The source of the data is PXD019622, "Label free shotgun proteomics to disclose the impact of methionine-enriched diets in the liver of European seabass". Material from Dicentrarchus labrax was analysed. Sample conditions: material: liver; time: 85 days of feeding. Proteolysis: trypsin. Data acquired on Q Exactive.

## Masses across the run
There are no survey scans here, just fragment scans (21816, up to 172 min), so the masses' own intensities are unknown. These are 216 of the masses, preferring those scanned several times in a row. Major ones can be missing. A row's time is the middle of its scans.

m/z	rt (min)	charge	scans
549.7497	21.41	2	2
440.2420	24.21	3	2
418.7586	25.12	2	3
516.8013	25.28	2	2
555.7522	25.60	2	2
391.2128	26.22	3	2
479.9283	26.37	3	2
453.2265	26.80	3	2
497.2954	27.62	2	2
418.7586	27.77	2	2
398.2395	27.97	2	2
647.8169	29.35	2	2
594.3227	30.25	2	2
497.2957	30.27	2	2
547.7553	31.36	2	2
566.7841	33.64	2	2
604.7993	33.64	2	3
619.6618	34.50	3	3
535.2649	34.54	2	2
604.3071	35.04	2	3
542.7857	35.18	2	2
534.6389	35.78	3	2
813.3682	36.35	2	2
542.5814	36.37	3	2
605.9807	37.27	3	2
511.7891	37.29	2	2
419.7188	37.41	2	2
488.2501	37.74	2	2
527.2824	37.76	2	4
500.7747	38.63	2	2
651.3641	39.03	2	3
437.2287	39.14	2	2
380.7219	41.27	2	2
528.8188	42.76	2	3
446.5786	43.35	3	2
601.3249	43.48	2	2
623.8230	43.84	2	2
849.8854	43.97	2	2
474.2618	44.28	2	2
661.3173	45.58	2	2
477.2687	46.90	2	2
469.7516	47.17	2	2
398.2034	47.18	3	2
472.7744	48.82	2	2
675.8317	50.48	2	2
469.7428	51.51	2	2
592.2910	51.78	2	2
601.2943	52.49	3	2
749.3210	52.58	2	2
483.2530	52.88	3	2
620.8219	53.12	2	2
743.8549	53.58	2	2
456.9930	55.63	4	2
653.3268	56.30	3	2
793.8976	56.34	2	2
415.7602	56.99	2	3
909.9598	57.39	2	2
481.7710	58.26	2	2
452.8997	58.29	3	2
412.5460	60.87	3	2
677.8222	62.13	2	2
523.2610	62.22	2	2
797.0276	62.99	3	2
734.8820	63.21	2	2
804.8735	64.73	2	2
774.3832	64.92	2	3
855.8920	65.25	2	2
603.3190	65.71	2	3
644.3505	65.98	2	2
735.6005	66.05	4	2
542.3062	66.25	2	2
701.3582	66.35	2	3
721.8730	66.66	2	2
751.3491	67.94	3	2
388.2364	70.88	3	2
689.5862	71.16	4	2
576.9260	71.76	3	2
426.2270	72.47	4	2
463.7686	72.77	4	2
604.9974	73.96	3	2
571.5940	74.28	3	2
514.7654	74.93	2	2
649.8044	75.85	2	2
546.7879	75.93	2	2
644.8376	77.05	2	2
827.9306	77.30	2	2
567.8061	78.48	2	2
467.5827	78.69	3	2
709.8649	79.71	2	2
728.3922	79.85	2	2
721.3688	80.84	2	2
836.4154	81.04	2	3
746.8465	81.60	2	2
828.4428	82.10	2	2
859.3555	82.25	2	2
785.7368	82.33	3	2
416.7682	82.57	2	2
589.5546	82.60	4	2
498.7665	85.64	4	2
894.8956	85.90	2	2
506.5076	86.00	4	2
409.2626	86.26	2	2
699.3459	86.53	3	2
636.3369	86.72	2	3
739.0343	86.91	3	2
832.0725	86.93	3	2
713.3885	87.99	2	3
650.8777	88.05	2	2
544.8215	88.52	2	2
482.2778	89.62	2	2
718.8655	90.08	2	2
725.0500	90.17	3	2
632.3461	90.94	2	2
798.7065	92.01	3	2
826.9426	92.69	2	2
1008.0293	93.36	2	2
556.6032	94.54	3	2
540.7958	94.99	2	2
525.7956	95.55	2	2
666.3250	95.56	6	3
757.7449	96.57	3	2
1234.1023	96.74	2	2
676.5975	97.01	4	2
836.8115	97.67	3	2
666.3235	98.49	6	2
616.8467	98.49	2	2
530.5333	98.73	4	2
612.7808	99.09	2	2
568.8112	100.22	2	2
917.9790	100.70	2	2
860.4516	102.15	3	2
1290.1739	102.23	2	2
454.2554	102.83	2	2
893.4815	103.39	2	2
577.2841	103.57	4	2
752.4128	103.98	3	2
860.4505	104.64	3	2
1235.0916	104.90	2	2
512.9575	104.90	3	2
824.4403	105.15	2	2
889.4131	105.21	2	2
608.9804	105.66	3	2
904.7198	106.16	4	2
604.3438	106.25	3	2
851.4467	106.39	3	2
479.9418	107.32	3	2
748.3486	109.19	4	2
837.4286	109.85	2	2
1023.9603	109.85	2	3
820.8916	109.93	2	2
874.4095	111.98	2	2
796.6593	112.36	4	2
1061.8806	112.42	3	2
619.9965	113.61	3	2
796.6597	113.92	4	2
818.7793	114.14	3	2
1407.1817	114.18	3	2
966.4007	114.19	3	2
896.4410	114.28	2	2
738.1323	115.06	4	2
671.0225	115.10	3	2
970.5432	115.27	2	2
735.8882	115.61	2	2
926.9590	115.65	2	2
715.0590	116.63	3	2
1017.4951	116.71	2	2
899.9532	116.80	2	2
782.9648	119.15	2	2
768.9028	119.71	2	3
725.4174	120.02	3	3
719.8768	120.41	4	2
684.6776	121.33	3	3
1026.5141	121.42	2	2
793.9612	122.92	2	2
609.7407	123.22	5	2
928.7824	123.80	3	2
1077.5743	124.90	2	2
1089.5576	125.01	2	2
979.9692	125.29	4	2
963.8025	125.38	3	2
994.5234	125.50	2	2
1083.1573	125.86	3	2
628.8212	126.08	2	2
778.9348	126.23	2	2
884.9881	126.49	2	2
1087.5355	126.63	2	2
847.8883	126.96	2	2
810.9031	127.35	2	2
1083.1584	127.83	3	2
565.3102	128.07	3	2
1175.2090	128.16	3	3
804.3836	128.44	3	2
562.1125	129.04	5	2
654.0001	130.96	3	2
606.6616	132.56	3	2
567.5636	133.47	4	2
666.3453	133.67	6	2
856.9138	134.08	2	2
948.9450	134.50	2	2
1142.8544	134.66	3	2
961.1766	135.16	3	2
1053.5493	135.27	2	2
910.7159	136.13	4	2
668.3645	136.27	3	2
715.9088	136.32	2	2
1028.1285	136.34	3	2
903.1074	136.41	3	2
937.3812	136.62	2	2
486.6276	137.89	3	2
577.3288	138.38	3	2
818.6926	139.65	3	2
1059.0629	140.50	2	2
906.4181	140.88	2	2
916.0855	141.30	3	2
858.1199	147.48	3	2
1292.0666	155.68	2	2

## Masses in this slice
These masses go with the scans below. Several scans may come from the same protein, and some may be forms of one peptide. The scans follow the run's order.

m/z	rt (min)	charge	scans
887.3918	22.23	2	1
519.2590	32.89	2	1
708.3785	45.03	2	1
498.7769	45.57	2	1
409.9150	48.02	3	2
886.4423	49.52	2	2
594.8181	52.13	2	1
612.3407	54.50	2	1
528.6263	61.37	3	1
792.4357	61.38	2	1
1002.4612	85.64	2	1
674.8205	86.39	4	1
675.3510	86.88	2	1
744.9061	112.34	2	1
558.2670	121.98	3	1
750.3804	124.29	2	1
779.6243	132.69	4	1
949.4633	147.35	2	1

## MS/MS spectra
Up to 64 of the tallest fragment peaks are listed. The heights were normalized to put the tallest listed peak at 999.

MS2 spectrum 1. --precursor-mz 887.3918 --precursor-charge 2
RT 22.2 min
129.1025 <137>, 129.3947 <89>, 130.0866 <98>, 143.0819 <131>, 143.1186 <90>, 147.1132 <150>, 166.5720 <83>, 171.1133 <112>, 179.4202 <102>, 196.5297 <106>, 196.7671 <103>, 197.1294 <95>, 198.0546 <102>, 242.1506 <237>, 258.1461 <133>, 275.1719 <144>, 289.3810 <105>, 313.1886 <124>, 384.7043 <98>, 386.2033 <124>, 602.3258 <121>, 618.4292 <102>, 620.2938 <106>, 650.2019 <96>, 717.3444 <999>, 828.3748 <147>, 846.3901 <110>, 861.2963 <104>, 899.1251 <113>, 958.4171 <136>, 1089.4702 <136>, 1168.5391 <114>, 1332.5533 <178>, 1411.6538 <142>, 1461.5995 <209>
Matched peaks: 147.1132 y1 +K; 275.1719 y2 +Q; 620.2938 y5 +SEE; 717.3444 y6 +P; 846.3901 y7 +E; 1089.4702 y9 +DQ; 1332.5533 y11 +DQ; 1461.5995 y12 +E; 143.0819 b2 +AA; 242.1506 b3 +V; 313.1886 b4 +A; 129.1025 y1-H2O; 130.0866 y1-NH3; 258.1461 y2-NH3; 386.2033 y3-H2O; 828.3748 y7-H2O; 143.1186 int. AV-CO; 171.1133 int. AV
Likeliest peptide: AAVAEDQDQEPSEEQK, probability 99%

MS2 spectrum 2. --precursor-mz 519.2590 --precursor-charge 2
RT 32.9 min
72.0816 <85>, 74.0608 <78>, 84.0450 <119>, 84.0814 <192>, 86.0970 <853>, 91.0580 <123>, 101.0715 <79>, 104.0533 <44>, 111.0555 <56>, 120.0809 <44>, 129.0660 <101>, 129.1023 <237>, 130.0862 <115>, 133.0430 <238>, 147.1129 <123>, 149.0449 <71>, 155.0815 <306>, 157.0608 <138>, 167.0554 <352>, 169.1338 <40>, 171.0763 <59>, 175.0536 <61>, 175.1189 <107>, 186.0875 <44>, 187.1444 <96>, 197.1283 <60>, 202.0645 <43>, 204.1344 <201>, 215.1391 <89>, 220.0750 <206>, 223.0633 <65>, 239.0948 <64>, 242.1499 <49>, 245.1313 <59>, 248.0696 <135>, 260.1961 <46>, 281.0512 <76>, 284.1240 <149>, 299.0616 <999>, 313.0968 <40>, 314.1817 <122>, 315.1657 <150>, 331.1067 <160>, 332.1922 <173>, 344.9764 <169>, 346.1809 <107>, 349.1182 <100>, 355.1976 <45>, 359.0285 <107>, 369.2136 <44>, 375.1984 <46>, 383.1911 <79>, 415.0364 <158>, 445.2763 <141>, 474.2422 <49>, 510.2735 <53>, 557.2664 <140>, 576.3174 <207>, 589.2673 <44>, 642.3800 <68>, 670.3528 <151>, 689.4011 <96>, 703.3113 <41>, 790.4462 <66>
Matched peaks: 147.1129 y1 +K; 204.1344 y2 +G; 332.1922 y3 +Q; 445.2763 y4 +I; 576.3174 y5 +M; 689.4011 y6 +I; 790.4462 y7 +T; 248.0696 b2 +C(+57.02)S; 349.1182 b3 +T; 129.1023 y1-H2O; 130.0862 y1-NH3; 314.1817 y3-H2O; 315.1657 y3-NH3; 331.1067 b3-H2O; 133.0430 a1; 220.0750 a2; 346.1809 int. TIM; 74.0608 immonium T; 84.0450 immonium Q-NH3; 84.0814 immonium K-NH3; 86.0970 immonium L/I; 101.0715 immonium Q; 104.0533 immonium M
Likeliest peptide: C(+57.02)STIMIQGK, probability 99%

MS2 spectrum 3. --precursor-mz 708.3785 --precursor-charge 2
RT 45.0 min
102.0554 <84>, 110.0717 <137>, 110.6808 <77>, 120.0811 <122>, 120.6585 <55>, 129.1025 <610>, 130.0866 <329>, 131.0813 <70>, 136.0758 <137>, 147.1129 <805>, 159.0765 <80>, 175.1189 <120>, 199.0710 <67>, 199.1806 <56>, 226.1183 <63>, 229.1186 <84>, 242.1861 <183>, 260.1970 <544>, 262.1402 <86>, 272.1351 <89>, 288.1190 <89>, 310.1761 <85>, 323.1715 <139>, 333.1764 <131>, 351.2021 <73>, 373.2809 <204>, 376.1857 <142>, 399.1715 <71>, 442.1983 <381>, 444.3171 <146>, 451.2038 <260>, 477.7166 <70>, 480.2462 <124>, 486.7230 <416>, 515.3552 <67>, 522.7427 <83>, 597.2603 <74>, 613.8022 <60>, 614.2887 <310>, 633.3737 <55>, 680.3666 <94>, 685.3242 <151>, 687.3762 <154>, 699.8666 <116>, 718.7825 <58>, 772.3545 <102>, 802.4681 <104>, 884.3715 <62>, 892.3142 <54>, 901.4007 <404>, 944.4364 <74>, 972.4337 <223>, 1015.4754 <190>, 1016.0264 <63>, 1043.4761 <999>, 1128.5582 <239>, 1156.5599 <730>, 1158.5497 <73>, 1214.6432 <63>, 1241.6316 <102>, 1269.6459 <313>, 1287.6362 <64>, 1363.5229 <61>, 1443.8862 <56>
Matched peaks: 147.1129 y1 +K; 260.1970 y2 +L; 373.2809 y3 +L; 444.3171 y4 +A; 515.3552 y5 +A; 802.4681 y8 +ASE; 272.1351 b2 +RD; 614.2887 b6; 685.3242 b7 +A; 772.3545 b8 +S; 901.4007 b9 +E; 451.2038 b9++; 972.4337 b10 +A; 486.7230 b10++; 1043.4761 b11 +A; 1156.5599 b12 +L; 1269.6459 b13 +L; 129.1025 y1-H2O; 130.0866 y1-NH3; 242.1861 y2-H2O; 1241.6316 y13-H2O; 597.2603 b6-NH3; 884.3715 b9-NH3; 442.1983 b9-H2O++; 477.7166 b10-H2O++; 1015.4754 a11; 1128.5582 a12; 699.8666 precursor-NH3++; 131.0813 int. AS-CO; 159.0765 int. AS; 288.1190 int. ASE; 102.0554 immonium E
Likeliest peptide: RDVAGDASEAALLK, probability 99%

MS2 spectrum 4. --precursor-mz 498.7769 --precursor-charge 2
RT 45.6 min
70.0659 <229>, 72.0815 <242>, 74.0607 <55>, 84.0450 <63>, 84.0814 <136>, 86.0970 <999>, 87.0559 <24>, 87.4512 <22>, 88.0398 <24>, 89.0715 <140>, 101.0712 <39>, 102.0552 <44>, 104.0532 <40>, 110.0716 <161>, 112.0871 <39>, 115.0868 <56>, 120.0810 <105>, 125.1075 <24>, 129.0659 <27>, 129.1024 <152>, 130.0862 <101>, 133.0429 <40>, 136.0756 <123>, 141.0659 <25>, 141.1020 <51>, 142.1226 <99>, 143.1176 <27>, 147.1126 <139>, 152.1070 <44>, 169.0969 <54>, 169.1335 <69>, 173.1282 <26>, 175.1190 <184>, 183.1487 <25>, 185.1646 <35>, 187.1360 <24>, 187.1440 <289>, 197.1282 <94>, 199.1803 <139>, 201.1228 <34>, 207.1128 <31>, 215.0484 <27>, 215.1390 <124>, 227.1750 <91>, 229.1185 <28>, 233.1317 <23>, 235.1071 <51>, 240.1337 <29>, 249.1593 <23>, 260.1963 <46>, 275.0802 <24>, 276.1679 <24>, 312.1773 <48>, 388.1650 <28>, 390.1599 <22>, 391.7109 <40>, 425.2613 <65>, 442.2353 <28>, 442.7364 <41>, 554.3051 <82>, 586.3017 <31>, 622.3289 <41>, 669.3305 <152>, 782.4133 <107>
Matched peaks: 175.1190 y1 +R; 312.1773 y2 +H; 425.2613 y3 +L; 554.3051 y4 +E; 669.3305 y5 +D; 782.4133 y6 +L; 391.7109 y6++; 442.2353 y7++ +T; 215.1390 b2 +LT; 197.1282 b2-H2O; 187.1440 a2; 201.1228 int. LD-CO; 229.1185 int. LD; 74.0607 immonium T; 84.0450 immonium E-H2O; 86.0970 immonium L/I; 88.0398 immonium D; 102.0552 immonium E; 110.0716 immonium H; 112.0871 immonium R-NH3
Likeliest peptide: LTLDELHR, probability 99%

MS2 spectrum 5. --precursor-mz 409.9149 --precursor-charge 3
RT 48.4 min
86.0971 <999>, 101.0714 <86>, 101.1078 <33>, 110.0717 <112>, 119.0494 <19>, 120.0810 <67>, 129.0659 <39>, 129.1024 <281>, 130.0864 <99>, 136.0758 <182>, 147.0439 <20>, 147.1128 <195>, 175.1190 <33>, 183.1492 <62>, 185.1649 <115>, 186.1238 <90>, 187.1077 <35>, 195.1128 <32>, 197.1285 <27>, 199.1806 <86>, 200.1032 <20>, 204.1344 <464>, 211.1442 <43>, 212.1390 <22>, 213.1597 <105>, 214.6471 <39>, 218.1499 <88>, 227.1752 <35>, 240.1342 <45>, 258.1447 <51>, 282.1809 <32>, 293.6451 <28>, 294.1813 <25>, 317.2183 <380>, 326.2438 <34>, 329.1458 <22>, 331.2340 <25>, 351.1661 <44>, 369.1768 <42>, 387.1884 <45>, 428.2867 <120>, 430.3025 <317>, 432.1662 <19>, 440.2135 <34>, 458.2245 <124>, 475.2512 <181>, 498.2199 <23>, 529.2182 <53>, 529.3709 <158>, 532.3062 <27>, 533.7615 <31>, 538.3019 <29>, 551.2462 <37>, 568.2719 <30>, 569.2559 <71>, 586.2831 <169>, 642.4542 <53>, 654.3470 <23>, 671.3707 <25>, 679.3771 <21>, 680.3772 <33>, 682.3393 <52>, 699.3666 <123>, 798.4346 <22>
Matched peaks: 147.1128 y1 +K; 204.1344 y2 +G; 317.2183 y3 +L; 430.3025 y4 +I; 529.3709 y5 +V; 642.4542 y6 +L; 258.1447 b2 +KE; 387.1884 b3 +E; 458.2245 b4 +A; 586.2831 b5 +Q; 293.6451 b5++; 699.3666 b6 +L; 798.4346 b7 +V; 129.1024 y1-H2O; 130.0864 y1-NH3; 186.1238 y2-H2O; 187.1077 y2-NH3; 240.1342 b2-H2O; 369.1768 b3-H2O; 440.2135 b4-H2O; 568.2719 b5-H2O; 569.2559 b5-NH3; 682.3393 b6-NH3; 532.3062 b10-H2O++; 101.1078 a1; 671.3707 a6; 185.1649 int. LV-CO; 199.1806 int. IL-CO; 200.1032 int. AQ; 213.1597 int. LV; 227.1752 int. IL; 326.2438 int. LVI; 329.1458 int. EAQ; 86.0971 immonium L/I; 101.0714 immonium Q
Likeliest peptide: KEEAQLVILGK, probability 99%

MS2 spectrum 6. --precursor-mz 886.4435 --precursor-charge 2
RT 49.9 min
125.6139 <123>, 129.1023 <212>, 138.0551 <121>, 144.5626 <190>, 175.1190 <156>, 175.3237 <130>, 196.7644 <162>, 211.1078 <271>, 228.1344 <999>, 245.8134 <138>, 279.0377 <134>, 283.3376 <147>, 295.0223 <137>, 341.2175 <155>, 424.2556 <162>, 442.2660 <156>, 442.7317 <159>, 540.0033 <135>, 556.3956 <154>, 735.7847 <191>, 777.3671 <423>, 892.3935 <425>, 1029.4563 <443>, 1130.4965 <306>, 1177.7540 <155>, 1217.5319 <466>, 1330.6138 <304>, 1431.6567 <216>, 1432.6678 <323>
Matched peaks: 175.1190 y1 +R; 777.3671 y7; 892.3935 y8 +D; 1029.4563 y9 +H; 1130.4965 y10 +T; 1217.5319 y11 +S; 1330.6138 y12 +L; 1431.6567 y13 +T; 228.1344 b2 +VQ; 341.2175 b3 +I; 442.2660 b4 +T; 211.1078 b2-NH3; 424.2556 b4-H2O; 1432.6678 y13 M+1
Likeliest peptide: VQITLSTHDC(+57.02)GGLSQR, probability 99%

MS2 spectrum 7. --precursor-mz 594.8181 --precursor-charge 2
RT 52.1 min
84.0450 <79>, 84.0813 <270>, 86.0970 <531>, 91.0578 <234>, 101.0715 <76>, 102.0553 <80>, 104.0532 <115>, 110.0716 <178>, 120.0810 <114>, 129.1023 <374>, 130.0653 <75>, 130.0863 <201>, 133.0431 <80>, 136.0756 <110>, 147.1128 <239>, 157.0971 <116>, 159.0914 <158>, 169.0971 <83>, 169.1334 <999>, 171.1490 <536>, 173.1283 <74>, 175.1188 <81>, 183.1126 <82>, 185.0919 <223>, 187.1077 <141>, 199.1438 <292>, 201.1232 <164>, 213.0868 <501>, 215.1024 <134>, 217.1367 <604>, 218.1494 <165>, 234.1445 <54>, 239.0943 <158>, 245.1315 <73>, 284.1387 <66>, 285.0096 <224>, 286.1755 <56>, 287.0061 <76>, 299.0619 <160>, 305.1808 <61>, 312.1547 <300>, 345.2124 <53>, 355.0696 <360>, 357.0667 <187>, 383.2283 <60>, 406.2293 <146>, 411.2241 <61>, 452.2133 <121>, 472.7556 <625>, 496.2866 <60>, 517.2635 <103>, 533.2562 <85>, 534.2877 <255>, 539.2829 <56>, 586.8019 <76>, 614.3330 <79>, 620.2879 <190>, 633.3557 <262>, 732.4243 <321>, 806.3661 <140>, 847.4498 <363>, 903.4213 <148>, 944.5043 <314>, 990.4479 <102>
Matched peaks: 147.1128 y1 +K; 234.1445 y2 +S; 305.1808 y3 +A; 406.2293 y4 +T; 534.2877 y5 +Q; 633.3557 y6 +V; 732.4243 y7 +V; 847.4498 y8 +D; 944.5043 y9 +P; 472.7556 y9++; 245.1315 b2 +LM; 129.1023 y1-H2O; 130.0863 y1-NH3; 517.2635 y5-NH3; 217.1367 a2; 312.1547 int. PDV; 411.2241 int. PDVV; 539.2829 int. PDVVQ; 84.0450 immonium Q-NH3; 84.0813 immonium K-NH3; 86.0970 immonium L/I; 101.0715 immonium Q; 104.0532 immonium M
Likeliest peptide: LMPDVVQTASK, probability 99%
Likely interfering peptide: VVSPWSAEDAK (2+), giving 199.1438 b2; 218.1494 y2; 286.1755 b3; 383.2283 b4; 533.2562 y5; 620.2879 y6; 806.3661 y7; 903.4213 y8; 990.4479 y9

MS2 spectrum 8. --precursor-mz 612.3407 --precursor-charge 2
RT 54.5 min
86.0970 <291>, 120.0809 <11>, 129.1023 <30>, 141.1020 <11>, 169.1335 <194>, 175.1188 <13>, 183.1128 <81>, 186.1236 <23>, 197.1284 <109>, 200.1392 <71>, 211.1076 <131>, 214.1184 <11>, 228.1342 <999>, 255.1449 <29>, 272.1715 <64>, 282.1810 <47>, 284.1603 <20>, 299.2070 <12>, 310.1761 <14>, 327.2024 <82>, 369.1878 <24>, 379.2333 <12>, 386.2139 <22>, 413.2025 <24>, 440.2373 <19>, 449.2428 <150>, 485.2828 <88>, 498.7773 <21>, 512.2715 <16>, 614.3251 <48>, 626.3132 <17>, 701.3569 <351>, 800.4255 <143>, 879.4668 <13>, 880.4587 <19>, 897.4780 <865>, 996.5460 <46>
Matched peaks: 175.1188 y1 +R; 272.1715 y2 +P; 386.2139 y3 +N; 485.2828 y4 +V; 614.3251 y5 +E; 701.3569 y6 +S; 800.4255 y7 +V; 897.4780 y8 +P; 449.2428 y8++; 996.5460 y9 +V; 498.7773 y9++; 228.1342 b2 +LN; 327.2024 b3 +V; 255.1449 y2-NH3; 369.1878 y3-NH3; 879.4668 y8-H2O; 880.4587 y8-NH3; 440.2373 y8-H2O++; 211.1076 b2-NH3; 310.1761 b3-NH3; 200.1392 a2; 299.2070 a3; 169.1335 int. VP-CO; 186.1236 int. NV-CO; 197.1284 int. VP; 214.1184 int. NV; 284.1603 int. PVS; 413.2025 int. PVSE; 512.2715 int. PVSEV; 626.3132 int. PVSEVN; 86.0970 immonium L/I
Likeliest peptide: LNVPVSEVNPR, probability 99%

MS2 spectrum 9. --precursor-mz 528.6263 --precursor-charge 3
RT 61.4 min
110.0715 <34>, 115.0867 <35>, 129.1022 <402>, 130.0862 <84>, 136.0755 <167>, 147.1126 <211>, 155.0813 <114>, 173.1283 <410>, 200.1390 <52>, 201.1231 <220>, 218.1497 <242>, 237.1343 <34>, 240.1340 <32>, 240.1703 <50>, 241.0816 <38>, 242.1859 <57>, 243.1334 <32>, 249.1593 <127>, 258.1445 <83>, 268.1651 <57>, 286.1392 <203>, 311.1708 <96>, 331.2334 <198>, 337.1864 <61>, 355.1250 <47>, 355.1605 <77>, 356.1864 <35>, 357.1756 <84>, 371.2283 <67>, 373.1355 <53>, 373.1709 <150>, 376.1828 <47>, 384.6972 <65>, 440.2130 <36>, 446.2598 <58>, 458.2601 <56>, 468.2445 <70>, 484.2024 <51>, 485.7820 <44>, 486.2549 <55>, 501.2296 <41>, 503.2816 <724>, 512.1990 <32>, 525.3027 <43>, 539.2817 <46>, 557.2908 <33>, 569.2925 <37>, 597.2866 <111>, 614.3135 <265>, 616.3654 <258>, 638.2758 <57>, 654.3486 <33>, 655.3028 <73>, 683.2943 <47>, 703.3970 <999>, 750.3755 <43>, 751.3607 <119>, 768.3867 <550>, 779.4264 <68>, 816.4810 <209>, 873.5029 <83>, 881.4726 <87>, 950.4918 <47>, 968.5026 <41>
Matched peaks: 147.1126 y1 +K; 218.1497 y2 +A; 331.2334 y3 +I; 446.2598 y4 +D; 503.2816 y5 +G; 616.3654 y6 +I; 703.3970 y7 +S; 816.4810 y8 +I; 873.5029 y9 +G; 485.7820 y10++ +P; 242.1859 b2 +IK; 371.2283 b3 +E; 614.3135 b5 +EN; 356.1864 b6++ +P; 768.3867 b7 +G; 384.6972 b7++; 881.4726 b8 +I; 968.5026 b9 +S; 129.1022 y1-H2O; 130.0862 y1-NH3; 200.1390 y2-H2O; 201.1231 y2-NH3; 486.2549 y5-NH3; 597.2866 b5-NH3; 750.3755 b7-H2O; 751.3607 b7-NH3; 376.1828 b7-NH3++; 950.4918 b9-H2O; 155.0813 int. PG; 240.1340 int. KE-H2O; 258.1445 int. KE; 268.1651 int. PGI; 286.1392 int. IGD; 355.1250 int. EEN-H2O; 357.1756 int. GDIA; 373.1355 int. EEN; 373.1709 int. SIGD; 501.2296 int. KEEN; 525.3027 int. PGISIG
Likeliest peptide: IKEENPGISIGDIAK, probability 99%

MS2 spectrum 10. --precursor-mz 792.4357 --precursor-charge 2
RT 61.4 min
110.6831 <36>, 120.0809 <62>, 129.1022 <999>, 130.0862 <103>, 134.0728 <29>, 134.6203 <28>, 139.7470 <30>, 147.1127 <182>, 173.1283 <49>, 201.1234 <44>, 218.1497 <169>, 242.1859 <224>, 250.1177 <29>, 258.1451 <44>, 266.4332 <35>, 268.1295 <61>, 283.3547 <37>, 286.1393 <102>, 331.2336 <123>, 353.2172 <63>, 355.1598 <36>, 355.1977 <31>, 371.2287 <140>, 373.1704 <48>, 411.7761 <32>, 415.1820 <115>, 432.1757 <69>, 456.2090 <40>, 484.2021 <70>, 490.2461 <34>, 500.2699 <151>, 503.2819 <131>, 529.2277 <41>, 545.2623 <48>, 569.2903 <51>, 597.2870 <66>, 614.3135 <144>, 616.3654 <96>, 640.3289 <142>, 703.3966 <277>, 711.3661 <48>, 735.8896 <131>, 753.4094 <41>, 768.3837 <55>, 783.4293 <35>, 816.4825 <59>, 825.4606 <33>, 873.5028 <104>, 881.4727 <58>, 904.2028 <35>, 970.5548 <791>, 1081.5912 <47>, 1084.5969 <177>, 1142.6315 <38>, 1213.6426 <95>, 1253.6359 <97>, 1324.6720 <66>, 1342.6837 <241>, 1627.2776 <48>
The same neutral mass as scan 9, at another charge and at about the same time. Shared peaks include scan 9's y1, y2, y3, y5, y6, y7, y8 and y9.
Matched peaks: 147.1127 y1 +K; 218.1497 y2 +A; 331.2336 y3 +I; 503.2819 y5 +GD; 616.3654 y6 +I; 703.3966 y7 +S; 816.4825 y8 +I; 873.5028 y9 +G; 970.5548 y10 +P; 1084.5969 y11 +N; 1213.6426 y12 +E; 1342.6837 y13 +E; 735.8896 y14++ +K; 242.1859 b2 +IK; 371.2287 b3 +E; 500.2699 b4 +E; 614.3135 b5 +N; 711.3661 b6 +P; 768.3837 b7 +G; 881.4727 b8 +I; 1081.5912 b10 +SI; 1253.6359 b12 +GD; 129.1022 y1-H2O; 130.0862 y1-NH3; 201.1234 y2-NH3; 1324.6720 y13-H2O; 353.2172 b3-H2O; 597.2870 b5-NH3; 783.4293 precursor-H2O++; 258.1451 int. KE; 286.1393 int. IGD; 355.1977 int. PGIS; 373.1704 int. SIGD
Likeliest peptide: IKEENPGISIGDIAK, probability 99%

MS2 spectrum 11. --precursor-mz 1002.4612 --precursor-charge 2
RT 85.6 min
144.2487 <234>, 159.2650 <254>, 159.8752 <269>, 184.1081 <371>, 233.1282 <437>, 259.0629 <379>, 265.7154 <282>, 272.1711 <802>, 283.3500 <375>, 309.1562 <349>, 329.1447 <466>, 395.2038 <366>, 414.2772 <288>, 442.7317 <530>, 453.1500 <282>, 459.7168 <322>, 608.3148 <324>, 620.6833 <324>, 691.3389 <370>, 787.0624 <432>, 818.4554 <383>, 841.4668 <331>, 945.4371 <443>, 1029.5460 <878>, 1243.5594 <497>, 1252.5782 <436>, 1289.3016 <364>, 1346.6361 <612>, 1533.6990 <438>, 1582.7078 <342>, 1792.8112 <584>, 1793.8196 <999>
Matched peaks: 395.2038 y3 +YGR; 608.3148 y5 +NV; 818.4554 y7 +PL; 1029.5460 y9 +PN; 1346.6361 y12 +DDS; 1792.8112 y16; 945.4371 y17++ +P; 309.1562 b3 +NPP; 184.1081 a2; 1793.8196 y16 M+1
Likeliest peptide: NPPYGEDDSPNPLNVYGR, probability 90%

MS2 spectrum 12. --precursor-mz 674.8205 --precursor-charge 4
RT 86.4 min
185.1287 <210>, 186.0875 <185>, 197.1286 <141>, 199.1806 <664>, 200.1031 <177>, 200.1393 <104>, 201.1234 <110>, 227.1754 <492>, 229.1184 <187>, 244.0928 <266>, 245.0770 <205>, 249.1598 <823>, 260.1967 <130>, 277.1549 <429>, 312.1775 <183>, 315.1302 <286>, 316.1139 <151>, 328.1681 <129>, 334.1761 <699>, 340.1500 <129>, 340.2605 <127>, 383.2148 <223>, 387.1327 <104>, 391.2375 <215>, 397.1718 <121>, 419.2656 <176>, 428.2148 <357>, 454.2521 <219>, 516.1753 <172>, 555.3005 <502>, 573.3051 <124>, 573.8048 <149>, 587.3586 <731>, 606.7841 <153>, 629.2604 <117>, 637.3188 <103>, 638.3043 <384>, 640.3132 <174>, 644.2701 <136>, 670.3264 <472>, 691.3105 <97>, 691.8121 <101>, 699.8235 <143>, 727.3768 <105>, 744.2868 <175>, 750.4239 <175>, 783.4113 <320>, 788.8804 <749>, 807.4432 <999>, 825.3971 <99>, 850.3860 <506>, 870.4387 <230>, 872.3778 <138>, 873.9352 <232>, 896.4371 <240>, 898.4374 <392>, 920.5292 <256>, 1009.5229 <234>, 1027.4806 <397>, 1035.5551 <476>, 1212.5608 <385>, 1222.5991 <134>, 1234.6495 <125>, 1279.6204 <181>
Matched peaks: 312.1775 y2 +HR; 383.2148 y3 +A; 454.2521 y4 +A; 555.3005 y5 +T; 670.3264 y6 +D; 783.4113 y7 +L; 898.4374 y8 +D; 1027.4806 y9 +E; 1212.5608 y11 +GQ; 606.7841 y11++; 699.8235 y12++ +W; 227.1754 b2 +LL; 870.4387 b7; 691.3105 y12-NH3++; 199.1806 a2; 315.1302 int. GQE; 316.1139 int. DEA; 387.1327 int. PEC(+57.02); 516.1753 int. PEC(+57.02)E; 629.2604 int. PEC(+57.02)EL; 744.2868 int. PEC(+57.02)ELD; 691.8121 y12-NH3++ M+1
Likeliest peptide: LLKPEC(+57.02)ELDEAWGQEDLDTAAHR, probability 99%
Likely interfering peptide: LLIIATSPYTEK (2+), giving 340.2605 b3; 637.3188 y5; 825.3971 y7; 896.4371 y8; 1009.5229 y9

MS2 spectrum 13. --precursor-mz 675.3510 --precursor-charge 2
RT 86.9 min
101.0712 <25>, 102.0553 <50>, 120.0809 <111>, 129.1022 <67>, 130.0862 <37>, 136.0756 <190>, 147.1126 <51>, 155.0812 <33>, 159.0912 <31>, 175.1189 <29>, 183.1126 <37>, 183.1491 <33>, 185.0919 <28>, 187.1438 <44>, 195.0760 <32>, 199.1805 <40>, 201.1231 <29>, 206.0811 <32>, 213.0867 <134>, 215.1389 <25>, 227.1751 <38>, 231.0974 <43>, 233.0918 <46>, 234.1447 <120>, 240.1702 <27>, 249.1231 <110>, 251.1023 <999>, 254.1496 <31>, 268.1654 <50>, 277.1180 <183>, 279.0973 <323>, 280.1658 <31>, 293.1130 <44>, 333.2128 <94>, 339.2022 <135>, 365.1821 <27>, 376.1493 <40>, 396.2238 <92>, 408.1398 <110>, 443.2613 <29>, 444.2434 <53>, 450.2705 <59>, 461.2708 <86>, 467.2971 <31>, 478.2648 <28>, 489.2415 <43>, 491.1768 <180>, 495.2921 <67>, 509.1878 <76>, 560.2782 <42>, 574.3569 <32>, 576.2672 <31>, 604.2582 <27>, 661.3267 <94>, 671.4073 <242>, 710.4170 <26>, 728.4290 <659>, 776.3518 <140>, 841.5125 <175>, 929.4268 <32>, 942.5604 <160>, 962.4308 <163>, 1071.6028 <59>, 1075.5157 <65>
Matched peaks: 147.1126 y1 +K; 234.1447 y2 +S; 333.2128 y3 +V; 461.2708 y4 +Q; 574.3569 y5 +L; 671.4073 y6 +P; 728.4290 y7 +G; 841.5125 y8 +L; 942.5604 y9 +T; 1071.6028 y10 +E; 279.0973 b2 +DY; 408.1398 b3 +E; 509.1878 b4 +T; 776.3518 b7 +LGP; 129.1022 y1-H2O; 130.0862 y1-NH3; 443.2613 y4-H2O; 444.2434 y4-NH3; 710.4170 y7-H2O; 491.1768 b4-H2O; 604.2582 b5-H2O; 251.1023 a2; 155.0812 int. GP; 187.1438 int. TL-CO; 213.0867 int. ET-H2O; 215.1389 int. TL; 231.0974 int. ET; 268.1654 int. LGP; 293.1130 int. YE; 339.2022 int. PLQ; 396.2238 int. GPLQ; 101.0712 immonium Q; 102.0553 immonium E; 136.0756 immonium Y
Likeliest peptide: DYETLGPLQVSK, probability 99%
Likely interfering peptide: FEIWDTAGQER (2+), giving 175.1189 y1; 277.1180 b2; 489.2415 y4; 560.2782 y5; 661.3267 y6; 962.4308 y8; 1075.5157 y9

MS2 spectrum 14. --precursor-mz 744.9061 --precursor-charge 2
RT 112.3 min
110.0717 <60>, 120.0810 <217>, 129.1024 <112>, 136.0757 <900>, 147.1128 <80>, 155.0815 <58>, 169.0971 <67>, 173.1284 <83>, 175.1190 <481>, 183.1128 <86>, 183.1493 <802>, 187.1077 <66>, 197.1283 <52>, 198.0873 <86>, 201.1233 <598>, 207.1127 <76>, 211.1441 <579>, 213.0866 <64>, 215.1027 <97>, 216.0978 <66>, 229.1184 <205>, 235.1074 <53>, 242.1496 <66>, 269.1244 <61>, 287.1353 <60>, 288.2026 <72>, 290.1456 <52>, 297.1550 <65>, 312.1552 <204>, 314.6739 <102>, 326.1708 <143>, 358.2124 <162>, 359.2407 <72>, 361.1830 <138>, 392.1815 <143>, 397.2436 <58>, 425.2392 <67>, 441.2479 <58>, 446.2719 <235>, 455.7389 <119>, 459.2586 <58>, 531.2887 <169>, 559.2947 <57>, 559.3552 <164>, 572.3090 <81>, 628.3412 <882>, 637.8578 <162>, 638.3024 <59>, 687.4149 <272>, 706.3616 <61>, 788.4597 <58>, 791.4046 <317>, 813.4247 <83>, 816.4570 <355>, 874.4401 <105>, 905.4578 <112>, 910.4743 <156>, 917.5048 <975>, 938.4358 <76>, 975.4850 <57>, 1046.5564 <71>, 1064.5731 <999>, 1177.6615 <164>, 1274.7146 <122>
Matched peaks: 175.1190 y1 +R; 288.2026 y2 +I; 359.2407 y3 +A; 446.2719 y4 +S; 559.3552 y5 +L; 687.4149 y6 +Q; 816.4570 y7 +E; 917.5048 y8 +T; 459.2586 y8++; 1064.5731 y9 +F; 1177.6615 y10 +L; 1274.7146 y11 +P; 637.8578 y11++; 215.1027 b2 +VD; 312.1552 b3 +P; 425.2392 b4 +L; 572.3090 b5 +F; 1046.5564 y9-H2O; 187.1077 a2; 397.2436 a4; 326.1708 int. DPL; 358.2124 int. PLF; 120.0810 immonium F
Likeliest peptide: VDPLFTEQLSAIR, probability 99%
Likely interfering peptide: DLYANTVLSGGTTM(+15.99)YPGIADR (3+), giving 229.1184 b2; 290.1456 y2; 361.1830 y3; 392.1815 b3; 531.2887 y5; 628.3412 y6; 791.4046 y7; 938.4358 y8

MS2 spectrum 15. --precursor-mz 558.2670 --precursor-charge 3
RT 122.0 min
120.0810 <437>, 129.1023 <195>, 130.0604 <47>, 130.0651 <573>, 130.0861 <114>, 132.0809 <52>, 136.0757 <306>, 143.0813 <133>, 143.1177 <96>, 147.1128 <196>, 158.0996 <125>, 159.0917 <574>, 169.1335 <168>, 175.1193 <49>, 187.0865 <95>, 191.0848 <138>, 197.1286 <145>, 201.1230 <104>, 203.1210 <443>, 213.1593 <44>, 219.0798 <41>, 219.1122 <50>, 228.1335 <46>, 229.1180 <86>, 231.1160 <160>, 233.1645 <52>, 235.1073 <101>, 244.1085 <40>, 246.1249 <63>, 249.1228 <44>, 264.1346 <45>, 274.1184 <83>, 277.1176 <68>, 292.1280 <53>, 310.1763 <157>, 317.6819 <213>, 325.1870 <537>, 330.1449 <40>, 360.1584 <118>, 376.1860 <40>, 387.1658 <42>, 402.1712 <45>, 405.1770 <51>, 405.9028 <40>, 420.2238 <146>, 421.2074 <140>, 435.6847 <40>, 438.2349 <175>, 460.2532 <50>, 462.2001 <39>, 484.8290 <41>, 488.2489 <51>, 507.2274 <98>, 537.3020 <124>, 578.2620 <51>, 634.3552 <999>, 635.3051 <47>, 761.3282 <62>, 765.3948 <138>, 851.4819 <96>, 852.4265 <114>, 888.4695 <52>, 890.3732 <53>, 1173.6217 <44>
Matched peaks: 147.1128 y1 +K; 310.1763 y2 +Y; 438.2349 y3 +Q; 537.3020 y4 +V; 634.3552 y5 +P; 317.6819 y5++; 765.3948 y6 +M; 852.4265 y7 +S; 231.1160 b2 +MV; 360.1584 b3 +E; 507.2274 b4 +F; 578.2620 b5 +A; 129.1023 y1-H2O; 130.0861 y1-NH3; 420.2238 y3-H2O; 421.2074 y3-NH3; 203.1210 a2; 169.1335 int. PV-CO; 191.0848 int. SM-CO; 197.1286 int. PV; 201.1230 int. VE-CO; 219.0798 int. SM; 219.1122 int. FA; 228.1335 int. VQ; 229.1180 int. VE; 244.1085 int. GW; 246.1249 int. WS-CO; 249.1228 int. EF-CO; 264.1346 int. QY-CO; 274.1184 int. WS; 277.1176 int. EF; 292.1280 int. QY; 325.1870 int. PVQ; 376.1860 int. VEF; 405.1770 int. EFAG; 488.2489 int. PVQY; 120.0810 immonium F; 136.0757 immonium Y; 159.0917 immonium W
Likeliest peptide: MVEFAGWSMPVQYK, probability 99%

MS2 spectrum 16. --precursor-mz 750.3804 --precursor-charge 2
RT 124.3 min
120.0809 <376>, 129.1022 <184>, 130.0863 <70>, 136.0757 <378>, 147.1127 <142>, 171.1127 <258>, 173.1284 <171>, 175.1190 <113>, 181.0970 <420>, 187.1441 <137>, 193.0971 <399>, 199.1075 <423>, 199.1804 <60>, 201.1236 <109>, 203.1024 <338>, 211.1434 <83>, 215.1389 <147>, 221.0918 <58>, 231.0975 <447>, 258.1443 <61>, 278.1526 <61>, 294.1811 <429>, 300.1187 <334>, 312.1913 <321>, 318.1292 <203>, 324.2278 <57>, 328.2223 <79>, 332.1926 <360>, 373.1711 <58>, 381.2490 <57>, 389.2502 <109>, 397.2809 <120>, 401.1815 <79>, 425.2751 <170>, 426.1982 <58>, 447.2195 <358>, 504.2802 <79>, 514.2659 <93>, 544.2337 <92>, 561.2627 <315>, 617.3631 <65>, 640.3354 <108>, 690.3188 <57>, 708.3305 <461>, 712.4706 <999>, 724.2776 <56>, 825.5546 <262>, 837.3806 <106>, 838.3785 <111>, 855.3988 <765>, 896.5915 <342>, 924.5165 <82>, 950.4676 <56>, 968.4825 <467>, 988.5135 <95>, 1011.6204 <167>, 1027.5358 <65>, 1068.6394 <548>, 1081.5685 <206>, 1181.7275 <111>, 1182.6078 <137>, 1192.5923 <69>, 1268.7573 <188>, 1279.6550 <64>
Matched peaks: 147.1127 y1 +K; 332.1926 y3 +GQ; 447.2195 y4 +N(+0.98); 561.2627 y5 +N; 708.3305 y6 +F; 855.3988 y7 +F; 968.4825 y8 +L; 1081.5685 y9 +L; 1182.6078 y10 +T; 640.3354 y11++ +P; 221.0918 b2 +GY; 129.1022 y1-H2O; 130.0863 y1-NH3; 258.1443 y2-NH3; 544.2337 y5-NH3; 838.3785 y7-NH3; 401.1815 b4-H2O; 514.2659 b5-H2O; 193.0971 a2; 294.1811 int. PTL-H2O; 312.1913 int. PTL; 328.2223 int. TLL; 425.2751 int. PTLL; 120.0809 immonium F; 136.0757 immonium Y
Likeliest peptide: GYPTLLFFNN(+0.98)GQK, probability 99%

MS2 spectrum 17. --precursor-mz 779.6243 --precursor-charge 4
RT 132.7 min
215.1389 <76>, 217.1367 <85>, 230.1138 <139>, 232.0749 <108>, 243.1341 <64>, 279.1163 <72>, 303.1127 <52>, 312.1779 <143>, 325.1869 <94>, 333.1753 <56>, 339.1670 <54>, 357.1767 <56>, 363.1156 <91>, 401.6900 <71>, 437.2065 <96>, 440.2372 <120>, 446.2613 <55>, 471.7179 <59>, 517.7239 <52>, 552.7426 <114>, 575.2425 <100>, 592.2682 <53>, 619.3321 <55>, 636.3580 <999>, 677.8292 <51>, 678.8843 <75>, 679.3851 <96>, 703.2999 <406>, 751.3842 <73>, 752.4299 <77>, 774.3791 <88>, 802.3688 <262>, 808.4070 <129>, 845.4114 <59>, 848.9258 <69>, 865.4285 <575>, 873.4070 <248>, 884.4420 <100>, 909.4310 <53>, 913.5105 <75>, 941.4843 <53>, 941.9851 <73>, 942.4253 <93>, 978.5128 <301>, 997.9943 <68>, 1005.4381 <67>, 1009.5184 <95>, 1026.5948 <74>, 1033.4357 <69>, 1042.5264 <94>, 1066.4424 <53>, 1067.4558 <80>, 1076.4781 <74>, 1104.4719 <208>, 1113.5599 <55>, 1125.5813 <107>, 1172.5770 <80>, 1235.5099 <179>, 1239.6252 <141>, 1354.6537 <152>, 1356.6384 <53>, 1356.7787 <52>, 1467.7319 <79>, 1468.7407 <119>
Matched peaks: 312.1779 y2 +HR; 440.2372 y3 +Q; 636.3580 y5 +PV; 751.3842 y6 +D; 808.4070 y7 +G; 865.4285 y8 +G; 978.5128 y9 +L; 1125.5813 y10 +F; 1239.6252 y11 +N; 1354.6537 y12 +D; 677.8292 y12++; 1467.7319 y13 +L; 848.9258 y15++ +TQ; 884.4420 y16++ +A; 575.2425 b5; 703.2999 b6 +Q; 802.3688 b7 +V; 401.6900 b7++; 873.4070 b8 +A; 437.2065 b8++; 1033.4357 b9 +C(+57.02); 1104.4719 b10 +A; 552.7426 b10++; 1235.5099 b11 +M; 619.3321 y5-NH3; 997.9943 y18-NH3++; 279.1163 b5-H2O++; 774.3791 a7; 845.4114 a8; 1005.4381 a9; 1076.4781 a10; 230.1138 int. TQ; 232.0749 int. AC(+57.02); 303.1127 int. AC(+57.02)A; 325.1869 int. PVQ; 339.1670 int. EQV-H2O; 357.1767 int. EQV; 363.1156 int. C(+57.02)AM; 1468.7407 y13 M+1
Likeliest peptide: SSRDEQVAC(+57.02)AMLATQLDNFLGGDPVQHR, probability 99%

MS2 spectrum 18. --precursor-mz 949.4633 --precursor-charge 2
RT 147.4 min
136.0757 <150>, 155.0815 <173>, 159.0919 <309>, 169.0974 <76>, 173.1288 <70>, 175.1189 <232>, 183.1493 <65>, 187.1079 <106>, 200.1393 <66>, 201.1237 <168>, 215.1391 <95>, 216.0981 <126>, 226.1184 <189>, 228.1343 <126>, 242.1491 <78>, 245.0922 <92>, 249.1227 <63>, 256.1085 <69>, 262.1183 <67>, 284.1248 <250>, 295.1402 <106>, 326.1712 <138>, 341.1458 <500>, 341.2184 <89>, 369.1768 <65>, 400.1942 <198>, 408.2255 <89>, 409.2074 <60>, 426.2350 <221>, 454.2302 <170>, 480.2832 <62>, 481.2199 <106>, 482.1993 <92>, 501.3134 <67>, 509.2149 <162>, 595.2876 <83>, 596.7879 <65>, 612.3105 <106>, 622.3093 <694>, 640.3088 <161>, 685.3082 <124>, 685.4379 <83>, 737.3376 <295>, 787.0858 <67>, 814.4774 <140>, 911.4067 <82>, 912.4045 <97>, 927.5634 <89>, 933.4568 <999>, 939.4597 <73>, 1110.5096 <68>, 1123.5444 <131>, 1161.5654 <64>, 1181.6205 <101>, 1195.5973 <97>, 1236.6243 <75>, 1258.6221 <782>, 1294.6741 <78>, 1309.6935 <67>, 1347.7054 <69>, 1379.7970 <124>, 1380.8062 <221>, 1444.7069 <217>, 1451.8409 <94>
Matched peaks: 175.1189 y1 +R; 622.3093 y5; 737.3376 y6 +N(+0.98); 933.4568 y8 +PV; 1161.5654 y10 +LD; 1258.6221 y11 +P; 1444.7069 y12 +W; 155.0815 b2 +GP; 226.1184 b3 +A; 341.1458 b4 +D; 454.2302 b5 +I; 640.3088 b6 +W; 426.2350 a5; 612.3105 a6; 169.0974 int. PA; 284.1248 int. PAD; 326.1712 int. PLD; 369.1768 int. PVN(+0.98)G; 159.0919 immonium W
Likeliest peptide: GPADIWPLDPVN(+0.98)GGWFR, probability 99%

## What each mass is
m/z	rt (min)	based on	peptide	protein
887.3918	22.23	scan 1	AAVAEDQDQEPSEEQK	txndc5
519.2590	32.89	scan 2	C(+57.02)STIMIQGK	Sodium/potassium-transporting ATPase subunit alpha (A0A0H4U807)
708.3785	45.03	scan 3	RDVAGDASEAALLK	Sodium/potassium-transporting ATPase subunit alpha (A0A0H4U807)
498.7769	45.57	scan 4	LTLDELHR	Sodium/potassium-transporting ATPase subunit alpha (A0A0H4U807)
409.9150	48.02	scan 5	KEEAQLVILGK	Electron transfer flavoprotein subunit beta (A0A8C4DI77)
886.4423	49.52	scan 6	VQITLSTHDC(+57.02)GGLSQR	pcbd1
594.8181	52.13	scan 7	LMPDVVQTASK	gcn1
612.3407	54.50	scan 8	LNVPVSEVNPR	Sodium/potassium-transporting ATPase subunit alpha (A0A0H4U807)
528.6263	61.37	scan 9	IKEENPGISIGDIAK	High mobility group protein B2 (A0A8P4G850)
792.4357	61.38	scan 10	IKEENPGISIGDIAK	High mobility group protein B2 (A0A8P4G850)
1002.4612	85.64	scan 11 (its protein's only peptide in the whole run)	NPPYGEDDSPNPLNVYGR	mat2b (rests on one peptide)
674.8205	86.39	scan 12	LLKPEC(+57.02)ELDEAWGQEDLDTAAHR	gcn1
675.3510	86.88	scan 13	DYETLGPLQVSK	Electron transfer flavoprotein subunit beta (A0A8C4DI77)
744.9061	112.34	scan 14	VDPLFTEQLSAIR	gcn1
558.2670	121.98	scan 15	MVEFAGWSMPVQYK	amt
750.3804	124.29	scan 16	GYPTLLFFNN(+0.98)GQK	txndc5
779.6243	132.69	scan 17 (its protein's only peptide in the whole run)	SSRDEQVAC(+57.02)AMLATQLDNFLGGDPVQHR	capgb (rests on one peptide)
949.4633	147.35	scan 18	GPADIWPLDPVN(+0.98)GGWFR	NAAA

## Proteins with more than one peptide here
- Scans 1 and 16: 2 peptides of protein disulfide-isomerase (txndc5, A0A8C4GKD9). These scans cover residues 269-281 and 304-319 of its 445 residues.
- Scans 2, 3, 4 and 8: 4 peptides of Sodium/potassium-transporting ATPase subunit alpha (A0A0H4U807). These scans cover residues 48-55, 447-460, 520-528 and 650-660 of its 1025 residues.
- Scans 5 and 13: 2 peptides of Electron transfer flavoprotein subunit beta (A0A8C4DI77). These scans cover residues 119-130 and 138-148 of its 279 residues.
- Scans 7, 12 and 14: 3 peptides of GCN1 activator of EIF2AK4 (gcn1, A0A8C4H883). These scans cover residues 927-949, 1733-1743 and 2379-2391 of its 2671 residues.